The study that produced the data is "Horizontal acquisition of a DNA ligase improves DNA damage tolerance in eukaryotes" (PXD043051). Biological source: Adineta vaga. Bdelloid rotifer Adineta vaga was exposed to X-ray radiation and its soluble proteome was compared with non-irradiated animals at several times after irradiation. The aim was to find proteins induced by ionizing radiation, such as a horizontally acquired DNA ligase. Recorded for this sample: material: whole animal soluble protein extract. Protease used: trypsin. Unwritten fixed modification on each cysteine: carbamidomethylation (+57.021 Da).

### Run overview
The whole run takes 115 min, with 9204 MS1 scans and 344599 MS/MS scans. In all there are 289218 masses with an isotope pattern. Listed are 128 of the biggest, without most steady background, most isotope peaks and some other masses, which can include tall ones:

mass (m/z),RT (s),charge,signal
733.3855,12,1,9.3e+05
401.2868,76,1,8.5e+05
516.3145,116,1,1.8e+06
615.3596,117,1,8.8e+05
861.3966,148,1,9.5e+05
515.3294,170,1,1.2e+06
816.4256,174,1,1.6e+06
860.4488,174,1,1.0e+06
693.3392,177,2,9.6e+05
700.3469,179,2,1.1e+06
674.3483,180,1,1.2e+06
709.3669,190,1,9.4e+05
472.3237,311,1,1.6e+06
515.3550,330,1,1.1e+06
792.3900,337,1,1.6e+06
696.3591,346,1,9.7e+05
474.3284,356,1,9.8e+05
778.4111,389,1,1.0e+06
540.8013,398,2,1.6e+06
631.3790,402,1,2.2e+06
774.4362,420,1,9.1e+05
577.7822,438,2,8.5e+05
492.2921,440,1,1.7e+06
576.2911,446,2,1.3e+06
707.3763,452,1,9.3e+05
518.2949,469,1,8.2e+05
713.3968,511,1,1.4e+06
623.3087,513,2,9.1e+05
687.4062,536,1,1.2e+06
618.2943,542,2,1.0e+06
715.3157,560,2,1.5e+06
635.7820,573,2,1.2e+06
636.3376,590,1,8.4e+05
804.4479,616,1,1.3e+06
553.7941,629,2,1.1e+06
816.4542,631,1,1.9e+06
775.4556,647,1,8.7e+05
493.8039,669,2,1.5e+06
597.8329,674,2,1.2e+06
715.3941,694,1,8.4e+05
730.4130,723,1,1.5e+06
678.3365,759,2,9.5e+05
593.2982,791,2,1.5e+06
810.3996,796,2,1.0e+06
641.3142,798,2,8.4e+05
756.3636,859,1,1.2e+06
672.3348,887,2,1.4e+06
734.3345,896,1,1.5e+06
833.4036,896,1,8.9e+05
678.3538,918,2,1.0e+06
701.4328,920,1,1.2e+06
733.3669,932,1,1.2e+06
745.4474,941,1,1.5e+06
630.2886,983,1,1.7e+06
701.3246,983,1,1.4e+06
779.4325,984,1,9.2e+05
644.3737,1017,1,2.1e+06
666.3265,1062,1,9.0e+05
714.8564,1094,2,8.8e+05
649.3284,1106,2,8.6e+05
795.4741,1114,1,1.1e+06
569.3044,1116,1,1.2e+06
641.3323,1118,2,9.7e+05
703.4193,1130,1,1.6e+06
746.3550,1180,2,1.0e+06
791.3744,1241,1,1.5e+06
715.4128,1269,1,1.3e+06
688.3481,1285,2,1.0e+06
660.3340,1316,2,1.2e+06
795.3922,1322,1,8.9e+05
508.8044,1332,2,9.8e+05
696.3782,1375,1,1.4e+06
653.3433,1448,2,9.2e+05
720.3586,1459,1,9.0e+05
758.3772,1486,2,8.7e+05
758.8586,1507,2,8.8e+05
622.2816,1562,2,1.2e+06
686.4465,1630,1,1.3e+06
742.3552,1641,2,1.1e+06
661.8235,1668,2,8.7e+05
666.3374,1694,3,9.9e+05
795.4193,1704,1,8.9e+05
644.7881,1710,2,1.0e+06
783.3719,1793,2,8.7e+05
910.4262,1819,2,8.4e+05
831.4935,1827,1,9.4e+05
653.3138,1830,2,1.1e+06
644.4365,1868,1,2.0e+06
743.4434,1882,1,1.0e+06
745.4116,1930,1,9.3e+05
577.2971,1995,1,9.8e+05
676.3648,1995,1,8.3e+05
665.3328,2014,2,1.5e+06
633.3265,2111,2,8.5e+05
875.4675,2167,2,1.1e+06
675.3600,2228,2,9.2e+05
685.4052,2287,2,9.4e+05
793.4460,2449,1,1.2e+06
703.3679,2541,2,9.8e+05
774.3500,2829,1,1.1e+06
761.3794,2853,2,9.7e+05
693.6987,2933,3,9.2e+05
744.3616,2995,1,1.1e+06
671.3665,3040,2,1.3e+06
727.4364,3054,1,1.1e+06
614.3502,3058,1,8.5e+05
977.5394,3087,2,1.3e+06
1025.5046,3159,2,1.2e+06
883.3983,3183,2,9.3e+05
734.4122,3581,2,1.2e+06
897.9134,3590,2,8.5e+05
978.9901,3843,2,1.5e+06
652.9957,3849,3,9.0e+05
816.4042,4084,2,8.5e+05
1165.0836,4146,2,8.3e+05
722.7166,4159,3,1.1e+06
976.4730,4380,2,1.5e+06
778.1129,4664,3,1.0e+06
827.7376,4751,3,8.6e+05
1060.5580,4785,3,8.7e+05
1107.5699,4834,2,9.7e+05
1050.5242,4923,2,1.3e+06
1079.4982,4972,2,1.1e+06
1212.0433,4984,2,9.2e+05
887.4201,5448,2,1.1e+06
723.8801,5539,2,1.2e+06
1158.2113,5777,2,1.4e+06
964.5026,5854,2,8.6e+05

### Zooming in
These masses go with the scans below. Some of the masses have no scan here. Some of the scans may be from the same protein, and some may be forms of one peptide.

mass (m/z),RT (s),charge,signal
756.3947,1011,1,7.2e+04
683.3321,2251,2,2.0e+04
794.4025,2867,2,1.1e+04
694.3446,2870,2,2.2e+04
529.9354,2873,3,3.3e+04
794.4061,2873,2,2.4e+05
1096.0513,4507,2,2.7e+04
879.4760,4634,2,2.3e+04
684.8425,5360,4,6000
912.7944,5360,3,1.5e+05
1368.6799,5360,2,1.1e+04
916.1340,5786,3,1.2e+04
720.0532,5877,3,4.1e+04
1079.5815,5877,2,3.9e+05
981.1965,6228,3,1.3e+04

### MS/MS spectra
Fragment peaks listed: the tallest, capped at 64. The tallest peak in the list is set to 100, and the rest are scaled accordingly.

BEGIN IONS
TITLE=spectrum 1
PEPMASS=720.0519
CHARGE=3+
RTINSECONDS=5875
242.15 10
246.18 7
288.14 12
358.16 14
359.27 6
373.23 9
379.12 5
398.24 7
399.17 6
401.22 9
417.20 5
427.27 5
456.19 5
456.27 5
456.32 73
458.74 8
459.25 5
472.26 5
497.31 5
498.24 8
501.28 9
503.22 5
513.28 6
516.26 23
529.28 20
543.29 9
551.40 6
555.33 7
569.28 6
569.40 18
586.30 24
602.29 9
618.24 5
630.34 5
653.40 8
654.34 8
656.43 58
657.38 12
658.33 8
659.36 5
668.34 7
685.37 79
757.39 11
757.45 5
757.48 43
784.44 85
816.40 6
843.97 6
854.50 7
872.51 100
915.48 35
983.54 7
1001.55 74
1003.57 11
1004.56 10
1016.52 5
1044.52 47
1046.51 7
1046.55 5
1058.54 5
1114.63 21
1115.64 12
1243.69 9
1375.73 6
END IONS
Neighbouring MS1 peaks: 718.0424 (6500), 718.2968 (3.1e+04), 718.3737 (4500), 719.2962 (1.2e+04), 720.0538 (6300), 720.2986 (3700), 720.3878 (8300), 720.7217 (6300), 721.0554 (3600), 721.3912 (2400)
Fragment ions:
246.18 y2 +VK
359.27 y3 +L
456.32 y4 +P
569.40 y5 +L
656.43 y6 +S
757.48 y7 +T
872.51 y8 +D
1001.55 y9 +E
501.28 y9++
1114.63 y10 +I
1243.69 y11 +E
288.14 b3 +MGV
401.22 b4 +L
529.28 b5 +Q
586.30 b6 +G
685.37 b7 +V
784.44 b8 +V
915.48 b9 +M
1044.52 b10 +E
854.50 y8-H2O
983.54 y9-H2O
569.28 b6-NH3
668.34 b7-NH3
373.23 a4
657.38 a7
1016.52 a10
242.15 int. LQ
358.16 int. IED
398.24 int. GVLQ
417.20 int. DTSL
503.22 int. MEIE
Shortlist: {"MGVLQGVVMEIEDTSLPLVK": 0.99}
Protein: Malate dehydrogenase (EDS130_LOCUS16806, A0A814JJV1, Adineta ricciae)

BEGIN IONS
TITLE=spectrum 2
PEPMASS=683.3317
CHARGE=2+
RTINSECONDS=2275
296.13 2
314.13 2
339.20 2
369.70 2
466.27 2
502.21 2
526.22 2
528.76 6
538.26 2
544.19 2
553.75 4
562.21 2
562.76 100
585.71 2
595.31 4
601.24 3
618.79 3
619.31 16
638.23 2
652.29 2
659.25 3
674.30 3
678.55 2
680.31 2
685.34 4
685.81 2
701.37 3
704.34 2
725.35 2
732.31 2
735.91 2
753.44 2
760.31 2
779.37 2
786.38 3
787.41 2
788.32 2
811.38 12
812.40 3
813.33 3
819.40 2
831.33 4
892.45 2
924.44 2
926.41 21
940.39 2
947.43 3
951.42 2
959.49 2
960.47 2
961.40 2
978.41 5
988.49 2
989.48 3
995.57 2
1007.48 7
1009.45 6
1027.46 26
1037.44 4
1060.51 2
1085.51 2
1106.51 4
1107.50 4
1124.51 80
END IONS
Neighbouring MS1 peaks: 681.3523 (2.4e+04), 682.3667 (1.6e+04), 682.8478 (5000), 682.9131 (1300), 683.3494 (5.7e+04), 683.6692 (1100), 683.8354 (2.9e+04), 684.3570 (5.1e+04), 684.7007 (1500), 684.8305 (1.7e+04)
Fragment ions:
466.27 y4
595.31 y5 +E
811.38 y7 +SE
926.41 y8 +D
1027.46 y9 +T
1124.51 y10 +P
562.76 y10++
619.31 y11++ +I
339.20 b4
1009.45 y9-H2O
1106.51 y10-H2O
1107.50 y10-NH3
553.75 y10-H2O++
314.13 int. PTD
659.25 int. PTDSEE
Shortlist: {"GAIPTDSEETAFK": 0.99}
Protein: Malate dehydrogenase (EDS130_LOCUS16806, A0A814JJV1, Adineta ricciae)

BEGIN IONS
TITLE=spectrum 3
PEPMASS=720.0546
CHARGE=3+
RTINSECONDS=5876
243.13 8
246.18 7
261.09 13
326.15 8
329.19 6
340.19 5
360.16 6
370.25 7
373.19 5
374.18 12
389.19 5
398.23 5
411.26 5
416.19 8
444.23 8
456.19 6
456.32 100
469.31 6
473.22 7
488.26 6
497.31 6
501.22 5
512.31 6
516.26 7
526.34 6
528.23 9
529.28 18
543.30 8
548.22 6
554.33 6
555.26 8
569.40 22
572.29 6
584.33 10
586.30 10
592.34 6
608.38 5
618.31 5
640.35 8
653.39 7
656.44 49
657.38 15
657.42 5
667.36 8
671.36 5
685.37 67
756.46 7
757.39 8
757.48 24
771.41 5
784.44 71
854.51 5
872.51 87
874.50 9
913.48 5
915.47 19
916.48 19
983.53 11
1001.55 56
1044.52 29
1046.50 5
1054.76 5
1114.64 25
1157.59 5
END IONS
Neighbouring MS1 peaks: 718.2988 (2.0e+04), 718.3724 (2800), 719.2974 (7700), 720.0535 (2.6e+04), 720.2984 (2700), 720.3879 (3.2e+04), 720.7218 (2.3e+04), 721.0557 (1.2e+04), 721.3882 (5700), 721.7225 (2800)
Same precursor as scan 1 and at about the same time. Shared peaks include scan 1's y2, y4, y5, y6, y7, y8, y9 and y10.
Fragment ions:
246.18 y2 +VK
456.32 y4 +PL
569.40 y5 +L
656.44 y6 +S
757.48 y7 +T
872.51 y8 +D
1001.55 y9 +E
1114.64 y10 +I
529.28 b5
586.30 b6 +G
685.37 b7 +V
784.44 b8 +V
915.47 b9 +M
1044.52 b10 +E
1157.59 b11 +I
854.51 y8-H2O
983.53 y9-H2O
667.36 b7-H2O
657.38 a7
243.13 int. EI
261.09 int. ME
374.18 int. MEI
916.48 b9 13C
Shortlist: {"MGVLQGVVMEIEDTSLPLVK": 0.99}
Protein: Malate dehydrogenase (EDS130_LOCUS16806, A0A814JJV1, Adineta ricciae)

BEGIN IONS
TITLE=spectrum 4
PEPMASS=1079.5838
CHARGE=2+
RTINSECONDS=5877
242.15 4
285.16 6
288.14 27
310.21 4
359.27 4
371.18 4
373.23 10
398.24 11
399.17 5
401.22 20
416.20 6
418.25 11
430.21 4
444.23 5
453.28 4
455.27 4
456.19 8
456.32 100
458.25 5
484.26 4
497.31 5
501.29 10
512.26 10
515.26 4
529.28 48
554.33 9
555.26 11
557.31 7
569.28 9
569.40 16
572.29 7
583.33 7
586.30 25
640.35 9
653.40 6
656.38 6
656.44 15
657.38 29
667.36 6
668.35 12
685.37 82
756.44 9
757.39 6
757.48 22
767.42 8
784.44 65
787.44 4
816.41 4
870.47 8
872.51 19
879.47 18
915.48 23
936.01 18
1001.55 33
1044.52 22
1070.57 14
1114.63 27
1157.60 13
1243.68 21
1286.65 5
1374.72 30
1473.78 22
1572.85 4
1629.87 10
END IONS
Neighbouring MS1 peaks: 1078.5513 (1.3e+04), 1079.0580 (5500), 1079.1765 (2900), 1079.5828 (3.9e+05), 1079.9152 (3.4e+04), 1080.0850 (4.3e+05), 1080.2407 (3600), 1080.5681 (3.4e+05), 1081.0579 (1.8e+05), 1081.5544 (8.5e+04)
The same neutral mass as scan 3, at another charge and at about the same time. Recurring here: scan 3's b11, y4, y5, y6, y7, y8, y9 and y10.
Fragment ions:
359.27 y3 +LVK
456.32 y4 +P
569.40 y5 +L
656.44 y6 +S
757.48 y7 +T
872.51 y8 +D
1001.55 y9 +E
1114.63 y10 +I
1243.68 y11 +E
1374.72 y12 +M
1473.78 y13 +V
1572.85 y14 +V
1629.87 y15 +G
879.47 y16++ +Q
936.01 y17++ +L
288.14 b3 +MGV
401.22 b4 +L
529.28 b5 +Q
586.30 b6 +G
685.37 b7 +V
784.44 b8 +V
915.48 b9 +M
1044.52 b10 +E
1157.60 b11 +I
1286.65 b12 +E
870.47 y16-H2O++
512.26 b5-NH3
569.28 b6-NH3
667.36 b7-H2O
668.35 b7-NH3
767.42 b8-NH3
373.23 a4
501.29 a5
657.38 a7
756.44 a8
1070.57 prec-H2O++
242.15 int. LQ
285.16 int. QGV
310.21 int. PLV
398.24 int. GVLQ
Shortlist: {"MGVLQGVVMEIEDTSLPLVK": 0.99}
Protein: Malate dehydrogenase (EDS130_LOCUS16806, A0A814JJV1, Adineta ricciae)

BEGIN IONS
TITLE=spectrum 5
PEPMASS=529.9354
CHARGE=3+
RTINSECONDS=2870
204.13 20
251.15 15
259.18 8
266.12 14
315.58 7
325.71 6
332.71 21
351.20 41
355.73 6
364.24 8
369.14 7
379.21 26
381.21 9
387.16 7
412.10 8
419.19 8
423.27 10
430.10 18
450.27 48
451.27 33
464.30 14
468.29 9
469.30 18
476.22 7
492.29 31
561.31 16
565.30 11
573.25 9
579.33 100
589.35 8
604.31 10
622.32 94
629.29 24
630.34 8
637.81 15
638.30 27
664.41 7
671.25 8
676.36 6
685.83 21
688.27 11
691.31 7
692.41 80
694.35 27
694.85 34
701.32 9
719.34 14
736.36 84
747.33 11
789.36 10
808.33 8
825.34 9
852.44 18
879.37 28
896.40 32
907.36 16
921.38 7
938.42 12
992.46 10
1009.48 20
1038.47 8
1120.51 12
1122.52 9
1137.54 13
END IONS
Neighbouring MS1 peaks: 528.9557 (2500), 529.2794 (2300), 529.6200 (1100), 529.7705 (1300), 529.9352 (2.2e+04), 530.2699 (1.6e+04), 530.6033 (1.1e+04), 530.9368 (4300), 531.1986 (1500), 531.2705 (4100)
Fragment ions:
204.13 y2 +GK
351.20 y3 +F
450.27 y4 +V
565.30 y5 +D
622.32 y6 +G
736.36 y7 +N
896.40 y8 +C
1009.48 y9 +I
1137.54 y10 +Q
637.81 y11++ +H
694.35 y12++ +I
451.27 b4
579.33 b5 +Q
692.41 b6 +I
852.44 b7 +C
604.31 y6-H2O
719.34 y7-NH3
879.37 y8-NH3
992.46 y9-NH3
629.29 y11-NH3++
685.83 y12-NH3++
561.31 b5-H2O
1120.51 b10-H2O
664.41 a6
251.15 int. IH
266.12 int. HQ
364.24 int. LIH
379.21 int. IHQ
419.19 int. GDVF
492.29 int. LIHQ
694.85 y12++ 13C
Shortlist: {"SLIHQICNGDVFGK": 0.99}
Protein: Malate dehydrogenase (EDS130_LOCUS16806, A0A814JJV1, Adineta ricciae)

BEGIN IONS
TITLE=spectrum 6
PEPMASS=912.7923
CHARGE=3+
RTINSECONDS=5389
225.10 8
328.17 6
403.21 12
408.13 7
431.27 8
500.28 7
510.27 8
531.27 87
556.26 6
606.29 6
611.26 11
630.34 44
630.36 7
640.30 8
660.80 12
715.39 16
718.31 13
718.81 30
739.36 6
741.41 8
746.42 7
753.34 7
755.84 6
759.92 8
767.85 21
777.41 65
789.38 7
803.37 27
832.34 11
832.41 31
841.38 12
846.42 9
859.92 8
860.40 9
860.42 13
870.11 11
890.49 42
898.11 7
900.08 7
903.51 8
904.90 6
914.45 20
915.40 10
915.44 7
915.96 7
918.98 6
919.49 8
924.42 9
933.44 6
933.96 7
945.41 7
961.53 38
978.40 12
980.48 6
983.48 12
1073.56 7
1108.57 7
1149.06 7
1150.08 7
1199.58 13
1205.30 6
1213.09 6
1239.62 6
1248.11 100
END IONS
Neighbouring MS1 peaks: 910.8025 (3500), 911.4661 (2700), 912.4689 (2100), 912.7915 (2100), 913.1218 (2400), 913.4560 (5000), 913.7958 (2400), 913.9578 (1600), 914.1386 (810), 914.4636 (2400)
Fragment ions:
403.21 y3 +MPR
531.27 y5 +GA
630.34 y6 +V
777.41 y7 +F
890.49 y8 +L
961.53 y9 +A
918.98 y17++
1149.06 y21++
1199.58 y22++ +T
1248.11 y23++ +P
832.41 y23+++
870.11 y24+++ +I
980.48 b19++
1239.62 y23-NH3++
753.34 b8-H2O
915.44 b18-NH3++
919.49 y17++ 13C
Shortlist: {"GAIPTDSEETAFKDVDVALFVGAMPR": 0.90}
Protein: Malate dehydrogenase (EDS130_LOCUS16806, A0A814JJV1, Adineta ricciae)

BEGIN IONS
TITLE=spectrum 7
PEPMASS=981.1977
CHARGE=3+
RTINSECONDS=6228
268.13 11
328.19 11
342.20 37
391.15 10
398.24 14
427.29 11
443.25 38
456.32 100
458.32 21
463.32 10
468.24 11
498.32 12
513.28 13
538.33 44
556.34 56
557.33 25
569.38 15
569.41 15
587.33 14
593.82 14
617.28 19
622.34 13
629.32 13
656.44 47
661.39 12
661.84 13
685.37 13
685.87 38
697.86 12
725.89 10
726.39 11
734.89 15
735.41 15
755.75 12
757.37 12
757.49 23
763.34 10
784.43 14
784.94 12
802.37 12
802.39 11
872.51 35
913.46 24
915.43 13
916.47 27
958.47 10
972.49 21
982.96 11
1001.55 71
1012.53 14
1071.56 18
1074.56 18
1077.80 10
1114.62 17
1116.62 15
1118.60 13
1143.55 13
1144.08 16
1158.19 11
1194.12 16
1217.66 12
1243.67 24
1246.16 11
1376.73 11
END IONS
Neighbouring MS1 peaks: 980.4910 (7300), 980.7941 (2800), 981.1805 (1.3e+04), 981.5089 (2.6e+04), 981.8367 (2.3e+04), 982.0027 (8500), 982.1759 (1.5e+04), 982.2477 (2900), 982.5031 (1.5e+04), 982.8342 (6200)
Compared with scan 4, this peptide measures about 783.42 Da heavier. Recurring here: scan 4's y4, y5, y6, y7, y8, y9, y10 and y11. Moved by the same mass: that scan's b3 to 1071.56 (b10 here).
Fragment ions:
456.32 y4
569.41 y5 +L
656.44 y6 +S
757.49 y7 +T
872.51 y8 +D
1001.55 y9 +E
1114.62 y10 +I
1243.67 y11 +E
622.34 y11++
342.20 b3 +LLD
556.34 b5 +IT
784.43 b7 +PM
972.49 b9 +MG
1071.56 b10 +V
538.33 b5-H2O
398.24 int. GVLQ
443.25 int. LDIT
629.32 int. PMMGVL
Shortlist: {"LLDITPMMGVLQGVVMEIEDTSLPLVK": 0.99}
Protein: Malate dehydrogenase (EDS130_LOCUS16806, A0A814JJV1, Adineta ricciae)

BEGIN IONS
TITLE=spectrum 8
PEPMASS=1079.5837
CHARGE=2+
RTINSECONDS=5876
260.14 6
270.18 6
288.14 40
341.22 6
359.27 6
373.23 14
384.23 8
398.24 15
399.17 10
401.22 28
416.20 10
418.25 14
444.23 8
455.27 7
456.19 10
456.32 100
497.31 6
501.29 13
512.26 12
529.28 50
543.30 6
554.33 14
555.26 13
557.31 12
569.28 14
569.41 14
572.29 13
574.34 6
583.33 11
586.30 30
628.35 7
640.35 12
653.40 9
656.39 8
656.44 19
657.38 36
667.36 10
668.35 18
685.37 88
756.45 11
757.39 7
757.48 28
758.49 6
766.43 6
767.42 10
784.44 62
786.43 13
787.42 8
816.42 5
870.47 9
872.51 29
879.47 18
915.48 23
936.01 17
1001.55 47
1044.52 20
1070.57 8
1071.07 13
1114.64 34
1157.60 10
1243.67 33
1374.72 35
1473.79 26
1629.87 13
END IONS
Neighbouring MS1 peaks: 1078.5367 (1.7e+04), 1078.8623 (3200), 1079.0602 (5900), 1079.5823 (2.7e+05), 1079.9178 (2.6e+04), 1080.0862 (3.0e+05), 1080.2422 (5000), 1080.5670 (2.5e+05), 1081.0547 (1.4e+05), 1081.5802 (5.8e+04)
Same precursor as scan 4 and at about the same time. Shared peaks include that scan's y9, y10, y11, y12, y13, y15, y16++ and y17++.
Fragment ions:
359.27 y3 +LVK
456.32 y4 +P
569.41 y5 +L
656.44 y6 +S
757.48 y7 +T
872.51 y8 +D
1001.55 y9 +E
1114.64 y10 +I
1243.67 y11 +E
1374.72 y12 +M
1473.79 y13 +V
1629.87 y15 +GV
879.47 y16++ +Q
936.01 y17++ +L
288.14 b3 +MGV
401.22 b4 +L
529.28 b5 +Q
586.30 b6 +G
685.37 b7 +V
784.44 b8 +V
915.48 b9 +M
1044.52 b10 +E
1157.60 b11 +I
870.47 y16-H2O++
512.26 b5-NH3
569.28 b6-NH3
667.36 b7-H2O
668.35 b7-NH3
766.43 b8-H2O
767.42 b8-NH3
260.14 a3
373.23 a4
501.29 a5
657.38 a7
756.45 a8
1070.57 prec-H2O++
1071.07 prec-NH3++
270.18 int. GVL
341.22 int. VLQ
384.23 int. QGVV
398.24 int. GVLQ
Shortlist: {"MGVLQGVVMEIEDTSLPLVK": 0.99}
Protein: Malate dehydrogenase (EDS130_LOCUS16806, A0A814JJV1, Adineta ricciae)

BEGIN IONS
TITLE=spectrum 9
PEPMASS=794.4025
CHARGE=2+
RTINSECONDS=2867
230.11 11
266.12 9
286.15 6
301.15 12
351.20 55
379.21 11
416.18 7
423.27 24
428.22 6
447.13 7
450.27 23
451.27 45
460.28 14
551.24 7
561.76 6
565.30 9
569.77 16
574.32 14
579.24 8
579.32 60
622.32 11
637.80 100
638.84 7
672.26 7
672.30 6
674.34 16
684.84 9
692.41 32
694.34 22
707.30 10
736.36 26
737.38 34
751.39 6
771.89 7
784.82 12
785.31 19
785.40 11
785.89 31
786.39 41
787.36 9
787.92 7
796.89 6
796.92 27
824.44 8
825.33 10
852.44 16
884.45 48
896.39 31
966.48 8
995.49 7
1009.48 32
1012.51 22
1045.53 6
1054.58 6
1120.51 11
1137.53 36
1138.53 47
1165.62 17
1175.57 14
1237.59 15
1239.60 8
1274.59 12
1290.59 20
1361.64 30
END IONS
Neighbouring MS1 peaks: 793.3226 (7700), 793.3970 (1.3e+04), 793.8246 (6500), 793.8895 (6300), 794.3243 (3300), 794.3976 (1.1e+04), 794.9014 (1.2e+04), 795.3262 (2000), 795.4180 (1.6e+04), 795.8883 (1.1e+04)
The same neutral mass as scan 5, at another charge and at about the same time. Shared peaks include scan 5's y5, y6, y7, y8, y9, y10, y11++ and y12++.
Fragment ions:
351.20 y3 +FGK
450.27 y4 +V
565.30 y5 +D
622.32 y6 +G
736.36 y7 +N
896.39 y8 +C
1009.48 y9 +I
1137.53 y10 +Q
1274.59 y11 +H
637.80 y11++
694.34 y12++ +I
451.27 b4
579.32 b5 +Q
692.41 b6 +I
852.44 b7 +C
966.48 b8 +N
1138.53 b10 +GD
569.77 b10++
1237.59 b11 +V
1120.51 b10-H2O
423.27 a4
824.44 a7
785.40 prec-H2O++
785.89 prec-NH3++
266.12 int. HQ
379.21 int. IHQ
447.13 int. CNGD
786.39 prec-NH3++ 13C
Shortlist: {"SLIHQICNGDVFGK": 0.99}
Protein: Malate dehydrogenase (EDS130_LOCUS16806, A0A814JJV1, Adineta ricciae)

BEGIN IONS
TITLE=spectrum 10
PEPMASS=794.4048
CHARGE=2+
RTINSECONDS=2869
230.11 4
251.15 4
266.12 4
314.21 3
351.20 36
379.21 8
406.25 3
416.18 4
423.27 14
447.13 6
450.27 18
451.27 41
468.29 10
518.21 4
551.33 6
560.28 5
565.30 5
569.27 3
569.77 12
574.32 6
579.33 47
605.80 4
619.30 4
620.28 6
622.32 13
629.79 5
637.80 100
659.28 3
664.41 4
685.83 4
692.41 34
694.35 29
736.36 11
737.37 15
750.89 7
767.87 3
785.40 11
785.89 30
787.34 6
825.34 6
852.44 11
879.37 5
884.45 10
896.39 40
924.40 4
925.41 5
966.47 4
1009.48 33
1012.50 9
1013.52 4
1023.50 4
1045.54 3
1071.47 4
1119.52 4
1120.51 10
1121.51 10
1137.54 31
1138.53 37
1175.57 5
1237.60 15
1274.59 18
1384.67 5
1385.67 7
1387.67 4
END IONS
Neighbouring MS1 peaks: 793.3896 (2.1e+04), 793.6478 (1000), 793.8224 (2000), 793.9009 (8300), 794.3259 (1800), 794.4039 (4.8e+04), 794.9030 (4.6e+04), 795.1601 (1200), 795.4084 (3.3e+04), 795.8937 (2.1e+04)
Same precursor as scan 9 and at about the same time. Recurring here: scan 9's y6, y7, y8, y9, y10, y11, y11++ and y12++.
Fragment ions:
351.20 y3 +FGK
450.27 y4 +V
565.30 y5 +D
622.32 y6 +G
736.36 y7 +N
896.39 y8 +C
1009.48 y9 +I
1137.54 y10 +Q
569.27 y10++
1274.59 y11 +H
637.80 y11++
1387.67 y12 +I
694.35 y12++
750.89 y13++ +L
314.21 b3 +SLI
451.27 b4 +H
579.33 b5 +Q
692.41 b6 +I
852.44 b7 +C
966.47 b8 +N
1023.50 b9 +G
1138.53 b10 +D
569.77 b10++
1237.60 b11 +V
619.30 b11++
1384.67 b12 +F
879.37 y8-NH3
1119.52 y10-H2O
685.83 y12-NH3++
1120.51 b10-H2O
1121.51 b10-NH3
423.27 a4
551.33 a5
664.41 a6
785.40 prec-H2O++
785.89 prec-NH3++
251.15 int. IH
266.12 int. HQ
379.21 int. IHQ
447.13 int. CNGD
1385.67 b12 13C
Shortlist: {"SLIHQICNGDVFGK": 0.99}
Protein: Malate dehydrogenase (EDS130_LOCUS16806, A0A814JJV1, Adineta ricciae)

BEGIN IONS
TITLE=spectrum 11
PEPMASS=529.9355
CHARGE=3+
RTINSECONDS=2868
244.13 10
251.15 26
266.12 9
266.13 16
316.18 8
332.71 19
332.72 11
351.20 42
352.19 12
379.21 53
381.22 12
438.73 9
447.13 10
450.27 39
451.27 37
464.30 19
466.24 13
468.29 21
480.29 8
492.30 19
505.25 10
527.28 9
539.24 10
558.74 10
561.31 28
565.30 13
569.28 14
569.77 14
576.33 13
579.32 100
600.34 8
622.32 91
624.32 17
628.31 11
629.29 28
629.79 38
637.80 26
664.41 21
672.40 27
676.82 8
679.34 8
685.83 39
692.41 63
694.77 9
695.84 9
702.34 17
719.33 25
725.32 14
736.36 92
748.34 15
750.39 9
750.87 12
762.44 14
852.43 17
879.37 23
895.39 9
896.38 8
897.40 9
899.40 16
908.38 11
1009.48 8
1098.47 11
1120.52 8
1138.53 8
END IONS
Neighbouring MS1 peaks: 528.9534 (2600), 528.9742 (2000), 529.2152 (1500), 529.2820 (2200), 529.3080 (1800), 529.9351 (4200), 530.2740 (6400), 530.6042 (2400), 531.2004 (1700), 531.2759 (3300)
Same precursor as scan 5 and at about the same time. Shared peaks include scan 5's y3, y4, y5, y6, y7, y8, y9 and y11++.
Fragment ions:
351.20 y3 +FGK
450.27 y4 +V
565.30 y5 +D
622.32 y6 +G
736.36 y7 +N
896.38 y8 +C
1009.48 y9 +I
505.25 y9++
637.80 y11++ +HQ
750.87 y13++ +LI
451.27 b4
579.32 b5 +Q
692.41 b6 +I
852.43 b7 +C
1138.53 b10 +NGD
569.77 b10++
719.33 y7-NH3
879.37 y8-NH3
629.29 y11-NH3++
685.83 y12-NH3++
561.31 b5-H2O
1120.52 b10-H2O
251.15 int. IH
266.13 int. HQ
379.21 int. IHQ
447.13 int. CNGD
492.30 int. LIHQ
539.24 int. HQIC
629.79 y11-NH3++ 13C
Shortlist: {"SLIHQICNGDVFGK": 0.99}
Protein: Malate dehydrogenase (EDS130_LOCUS16806, A0A814JJV1, Adineta ricciae)

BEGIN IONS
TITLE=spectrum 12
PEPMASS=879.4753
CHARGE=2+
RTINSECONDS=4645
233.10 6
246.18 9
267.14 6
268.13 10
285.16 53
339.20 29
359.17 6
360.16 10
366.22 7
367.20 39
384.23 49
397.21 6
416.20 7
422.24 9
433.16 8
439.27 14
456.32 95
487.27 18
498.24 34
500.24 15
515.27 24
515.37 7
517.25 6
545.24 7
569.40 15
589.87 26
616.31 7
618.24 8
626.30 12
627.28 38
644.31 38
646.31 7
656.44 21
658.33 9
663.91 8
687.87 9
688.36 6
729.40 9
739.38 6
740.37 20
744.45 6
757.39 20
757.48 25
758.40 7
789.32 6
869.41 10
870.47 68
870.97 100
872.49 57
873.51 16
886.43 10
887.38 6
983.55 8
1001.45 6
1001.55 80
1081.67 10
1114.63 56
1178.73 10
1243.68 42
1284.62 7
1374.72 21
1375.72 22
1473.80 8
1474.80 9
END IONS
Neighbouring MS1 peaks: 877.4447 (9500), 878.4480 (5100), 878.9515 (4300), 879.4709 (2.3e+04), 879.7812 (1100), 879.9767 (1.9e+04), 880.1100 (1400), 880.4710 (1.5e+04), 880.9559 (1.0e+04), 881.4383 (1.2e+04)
Compared with scan 1, this peptide measures about 400.20 Da lighter. The peaks in common include that scan's y2, y4, y5, y6, y7, y9, y10 and y11.
Fragment ions:
246.18 y2 +VK
456.32 y4 +PL
569.40 y5 +L
656.44 y6 +S
757.48 y7 +T
1001.55 y9 +ED
1114.63 y10 +I
1243.68 y11 +E
1374.72 y12 +M
687.87 y12++
1473.80 y13 +V
285.16 b3 +QGV
384.23 b4 +V
515.27 b5 +M
644.31 b6 +E
757.39 b7 +I
886.43 b8 +E
983.55 y9-H2O
267.14 b3-H2O
268.13 b3-NH3
366.22 b4-H2O
367.20 b4-NH3
498.24 b5-NH3
626.30 b6-H2O
627.28 b6-NH3
739.38 b7-H2O
740.37 b7-NH3
869.41 b8-NH3
1284.62 b12-H2O
487.27 a5
729.40 a7
870.47 prec-H2O++
360.16 int. VME
433.16 int. EDTS
870.97 prec-H2O++ 13C
1375.72 y12 13C
1474.80 y13 13C
Shortlist: {"QGVVMEIEDTSLPLVK": 0.99}
Protein: Malate dehydrogenase (EDS130_LOCUS16806, A0A814JJV1, Adineta ricciae)

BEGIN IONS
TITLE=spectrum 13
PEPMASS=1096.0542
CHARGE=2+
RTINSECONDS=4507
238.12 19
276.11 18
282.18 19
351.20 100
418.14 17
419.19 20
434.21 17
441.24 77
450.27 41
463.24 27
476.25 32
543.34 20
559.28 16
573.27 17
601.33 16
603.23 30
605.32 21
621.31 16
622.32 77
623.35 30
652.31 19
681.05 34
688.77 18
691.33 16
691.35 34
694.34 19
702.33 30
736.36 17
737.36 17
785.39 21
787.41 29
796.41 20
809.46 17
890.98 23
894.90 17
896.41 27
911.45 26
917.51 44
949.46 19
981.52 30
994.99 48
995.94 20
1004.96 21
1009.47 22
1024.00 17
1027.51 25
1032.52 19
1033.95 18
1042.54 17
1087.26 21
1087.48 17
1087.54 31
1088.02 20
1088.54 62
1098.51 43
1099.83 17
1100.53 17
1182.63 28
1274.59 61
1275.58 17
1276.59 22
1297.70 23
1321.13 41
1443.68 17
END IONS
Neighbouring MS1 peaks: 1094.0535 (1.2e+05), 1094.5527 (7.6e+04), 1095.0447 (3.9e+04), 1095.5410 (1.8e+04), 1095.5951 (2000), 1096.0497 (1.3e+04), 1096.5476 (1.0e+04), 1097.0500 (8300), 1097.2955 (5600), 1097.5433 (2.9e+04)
Against scan 10, the neutral mass is about 603.30 Da heavier. Shared peaks include that scan's y3, y4, y6, y7, y8, y9, y11 and y12++. Shifted by that mass: that scan's b3 to 917.51 (b9 here), b5 to 1182.63 (b11 here).
Fragment ions:
351.20 y3 +FGK
450.27 y4 +V
622.32 y6 +GD
736.36 y7 +N
896.41 y8 +C
1009.47 y9 +I
1274.59 y11 +HQ
694.34 y12++ +I
911.45 y16++
441.24 b5
691.35 b7 +YS
917.51 b9 +LI
1182.63 b11 +HQ
785.39 b14++ +ICN
787.41 b8-NH3
1087.54 prec-NH3++
476.25 int. QIAY
Shortlist: {"AGQIAYSLIHQICNGDVFGK": 0.99}
Protein: Malate dehydrogenase (EDS130_LOCUS16806, A0A814JJV1, Adineta ricciae)

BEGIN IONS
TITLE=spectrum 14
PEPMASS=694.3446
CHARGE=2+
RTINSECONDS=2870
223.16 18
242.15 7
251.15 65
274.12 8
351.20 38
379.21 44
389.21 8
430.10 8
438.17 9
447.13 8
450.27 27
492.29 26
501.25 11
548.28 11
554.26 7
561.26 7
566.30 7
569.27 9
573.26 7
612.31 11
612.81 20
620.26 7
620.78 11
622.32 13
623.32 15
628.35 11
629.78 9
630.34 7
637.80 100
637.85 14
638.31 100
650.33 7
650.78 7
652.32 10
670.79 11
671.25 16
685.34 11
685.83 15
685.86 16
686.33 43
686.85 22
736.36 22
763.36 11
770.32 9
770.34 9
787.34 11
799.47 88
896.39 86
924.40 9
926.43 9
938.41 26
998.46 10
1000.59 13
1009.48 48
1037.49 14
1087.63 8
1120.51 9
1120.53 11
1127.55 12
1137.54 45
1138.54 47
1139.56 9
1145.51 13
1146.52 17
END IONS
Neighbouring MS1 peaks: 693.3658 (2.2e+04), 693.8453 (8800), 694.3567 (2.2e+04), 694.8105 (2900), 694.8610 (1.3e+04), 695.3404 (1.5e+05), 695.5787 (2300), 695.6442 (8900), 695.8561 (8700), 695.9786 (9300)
Relative to scan 5, the neutral mass is about 200.11 Da lighter. Shared peaks include scan 5's y3, y4, y6, y7, y8, y9, y10 and y11++. Shifted by that mass: that scan's b5 to 379.21 (b3 here), b6 to 492.29 (b4 here), b7 to 652.32 (b5 here).
Fragment ions:
351.20 y3 +FGK
450.27 y4 +V
622.32 y6 +GD
736.36 y7 +N
896.39 y8 +C
1009.48 y9 +I
1137.54 y10 +Q
569.27 y10++
637.80 y11++ +H
251.15 b2 +IH
379.21 b3 +Q
492.29 b4 +I
652.32 b5 +C
938.41 b8 +NGD
1037.49 b9 +V
1120.51 y10-NH3
223.16 a2
685.34 prec-H2O++
685.83 prec-NH3++
274.12 int. IC
447.13 int. CNGD
638.31 y11++ 13C
1138.54 y10 13C
Shortlist: {"IHQICNGDVFGK": 0.99}
Protein: Malate dehydrogenase (EDS130_LOCUS16806, A0A814JJV1, Adineta ricciae)

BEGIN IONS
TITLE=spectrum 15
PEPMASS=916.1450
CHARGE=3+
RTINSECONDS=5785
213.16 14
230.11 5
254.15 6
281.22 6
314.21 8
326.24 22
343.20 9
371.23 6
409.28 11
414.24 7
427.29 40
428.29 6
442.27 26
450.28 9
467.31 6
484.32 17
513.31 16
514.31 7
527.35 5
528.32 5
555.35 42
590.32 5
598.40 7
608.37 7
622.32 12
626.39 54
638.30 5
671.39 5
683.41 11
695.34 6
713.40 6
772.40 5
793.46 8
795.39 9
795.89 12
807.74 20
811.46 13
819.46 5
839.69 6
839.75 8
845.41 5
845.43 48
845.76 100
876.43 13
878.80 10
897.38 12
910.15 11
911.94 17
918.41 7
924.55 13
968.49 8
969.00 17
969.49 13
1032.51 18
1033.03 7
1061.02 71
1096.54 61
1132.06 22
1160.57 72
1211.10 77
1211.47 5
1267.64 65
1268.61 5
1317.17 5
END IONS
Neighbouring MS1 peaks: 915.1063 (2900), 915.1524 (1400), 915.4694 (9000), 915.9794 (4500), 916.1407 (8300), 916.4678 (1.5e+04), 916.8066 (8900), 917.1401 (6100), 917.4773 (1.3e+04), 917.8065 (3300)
Against scan 14, the neutral mass is about 1358.74 Da heavier. Recurring here: that scan's y4 and y6. Shifted by that mass, divided by the ion's charge: scan 14's y11++ to 1317.17 (y25++ here).
Fragment ions:
450.28 y4
622.32 y6 +GD
897.38 y8 +CN[Deamidated]
638.30 y11++ +HQI
876.43 y15++
911.94 y16++ +A
968.49 y17++ +I
1032.51 y18++ +Q
1061.02 y19++ +G
1096.54 y20++ +A
1132.06 y21++ +A
1160.57 y22++ +G
1211.10 y23++ +T
807.74 y23+++
1267.64 y24++ +I
845.43 y24+++
1317.17 y25++ +V
213.16 b2 +IV
326.24 b3 +I
427.29 b4 +T
484.32 b5 +G
555.35 b6 +A
626.39 b7 +A
683.41 b8 +G
811.46 b9 +Q
924.55 b10 +I
409.28 b4-H2O
608.37 b7-H2O
793.46 b9-H2O
910.15 prec-H2O+++
230.11 int. TGA
343.20 int. ITGA
845.76 y24+++ 13C
969.00 y17++ 13C
Shortlist: {"IVITGAAGQIAYSLIHQICN[Deamidated]GDVFGK": 0.98}
Protein: Malate dehydrogenase (EDS130_LOCUS16806, A0A814JJV1, Adineta ricciae)

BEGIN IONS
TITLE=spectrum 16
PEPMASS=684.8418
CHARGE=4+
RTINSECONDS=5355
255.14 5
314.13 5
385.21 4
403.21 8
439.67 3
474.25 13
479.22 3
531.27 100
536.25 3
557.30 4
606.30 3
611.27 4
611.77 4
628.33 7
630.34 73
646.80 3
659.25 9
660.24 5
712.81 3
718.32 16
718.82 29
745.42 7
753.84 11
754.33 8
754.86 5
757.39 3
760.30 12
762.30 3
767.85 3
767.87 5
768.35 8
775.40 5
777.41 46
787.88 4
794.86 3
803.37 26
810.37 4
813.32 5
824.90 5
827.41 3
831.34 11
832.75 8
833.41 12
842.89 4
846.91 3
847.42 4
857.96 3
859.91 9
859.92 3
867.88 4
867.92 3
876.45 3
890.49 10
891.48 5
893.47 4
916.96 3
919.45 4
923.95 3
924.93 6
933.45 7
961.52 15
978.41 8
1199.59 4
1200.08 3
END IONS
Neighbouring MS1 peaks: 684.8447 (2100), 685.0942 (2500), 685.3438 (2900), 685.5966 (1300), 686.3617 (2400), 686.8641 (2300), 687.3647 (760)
The same neutral mass as scan 6, in a different charge state. The peaks in common include scan 6's y3, y5, y6, y7, y8, y9 and y22++.
Fragment ions:
403.21 y3 +MPR
474.25 y4 +A
531.27 y5 +G
630.34 y6 +V
777.41 y7 +F
890.49 y8 +L
961.52 y9 +A
1199.59 y22++
923.95 b18++
255.14 y2-NH3
314.13 int. PTD
385.21 int. VDVA
659.25 int. PTDSEE
Shortlist: {"GAIPTDSEETAFKDVDVALFVGAMPR": 0.90}
Protein: Malate dehydrogenase (EDS130_LOCUS16806, A0A814JJV1, Adineta ricciae)

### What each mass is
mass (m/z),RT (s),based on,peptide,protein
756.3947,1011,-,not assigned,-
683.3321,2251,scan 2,GAIPTDSEETAFK,Malate dehydrogenase (A0A814JJV1)
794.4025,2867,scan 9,SLIHQICNGDVFGK,Malate dehydrogenase (A0A814JJV1)
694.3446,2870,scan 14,IHQICNGDVFGK,Malate dehydrogenase (A0A814JJV1)
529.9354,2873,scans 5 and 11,SLIHQICNGDVFGK,Malate dehydrogenase (A0A814JJV1)
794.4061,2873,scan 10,SLIHQICNGDVFGK,Malate dehydrogenase (A0A814JJV1)
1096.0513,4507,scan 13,AGQIAYSLIHQICNGDVFGK,Malate dehydrogenase (A0A814JJV1)
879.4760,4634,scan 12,QGVVMEIEDTSLPLVK,Malate dehydrogenase (A0A814JJV1)
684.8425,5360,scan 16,GAIPTDSEETAFKDVDVALFVGAMPR,Malate dehydrogenase (A0A814JJV1)
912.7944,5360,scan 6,GAIPTDSEETAFKDVDVALFVGAMPR,Malate dehydrogenase (A0A814JJV1)
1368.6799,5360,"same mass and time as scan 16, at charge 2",GAIPTDSEETAFKDVDVALFVGAMPR,Malate dehydrogenase (A0A814JJV1)
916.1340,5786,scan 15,IVITGAAGQIAYSLIHQICN[Deamidated]GDVFGK,Malate dehydrogenase (A0A814JJV1)
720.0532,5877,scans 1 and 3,MGVLQGVVMEIEDTSLPLVK,Malate dehydrogenase (A0A814JJV1)
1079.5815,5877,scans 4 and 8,MGVLQGVVMEIEDTSLPLVK,Malate dehydrogenase (A0A814JJV1)
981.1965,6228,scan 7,LLDITPMMGVLQGVVMEIEDTSLPLVK,Malate dehydrogenase (A0A814JJV1)

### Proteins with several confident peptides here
- Scans 1, 2, 3, 4, 5, 6, 7, 8, 9, 10, 11, 12, 13, 14, 15 and 16: 9 peptides of Malate dehydrogenase (EDS130_LOCUS16806, A0A814JJV1, Adineta ricciae). These scans cover residues 12-37 and 45-97 of its 338 residues.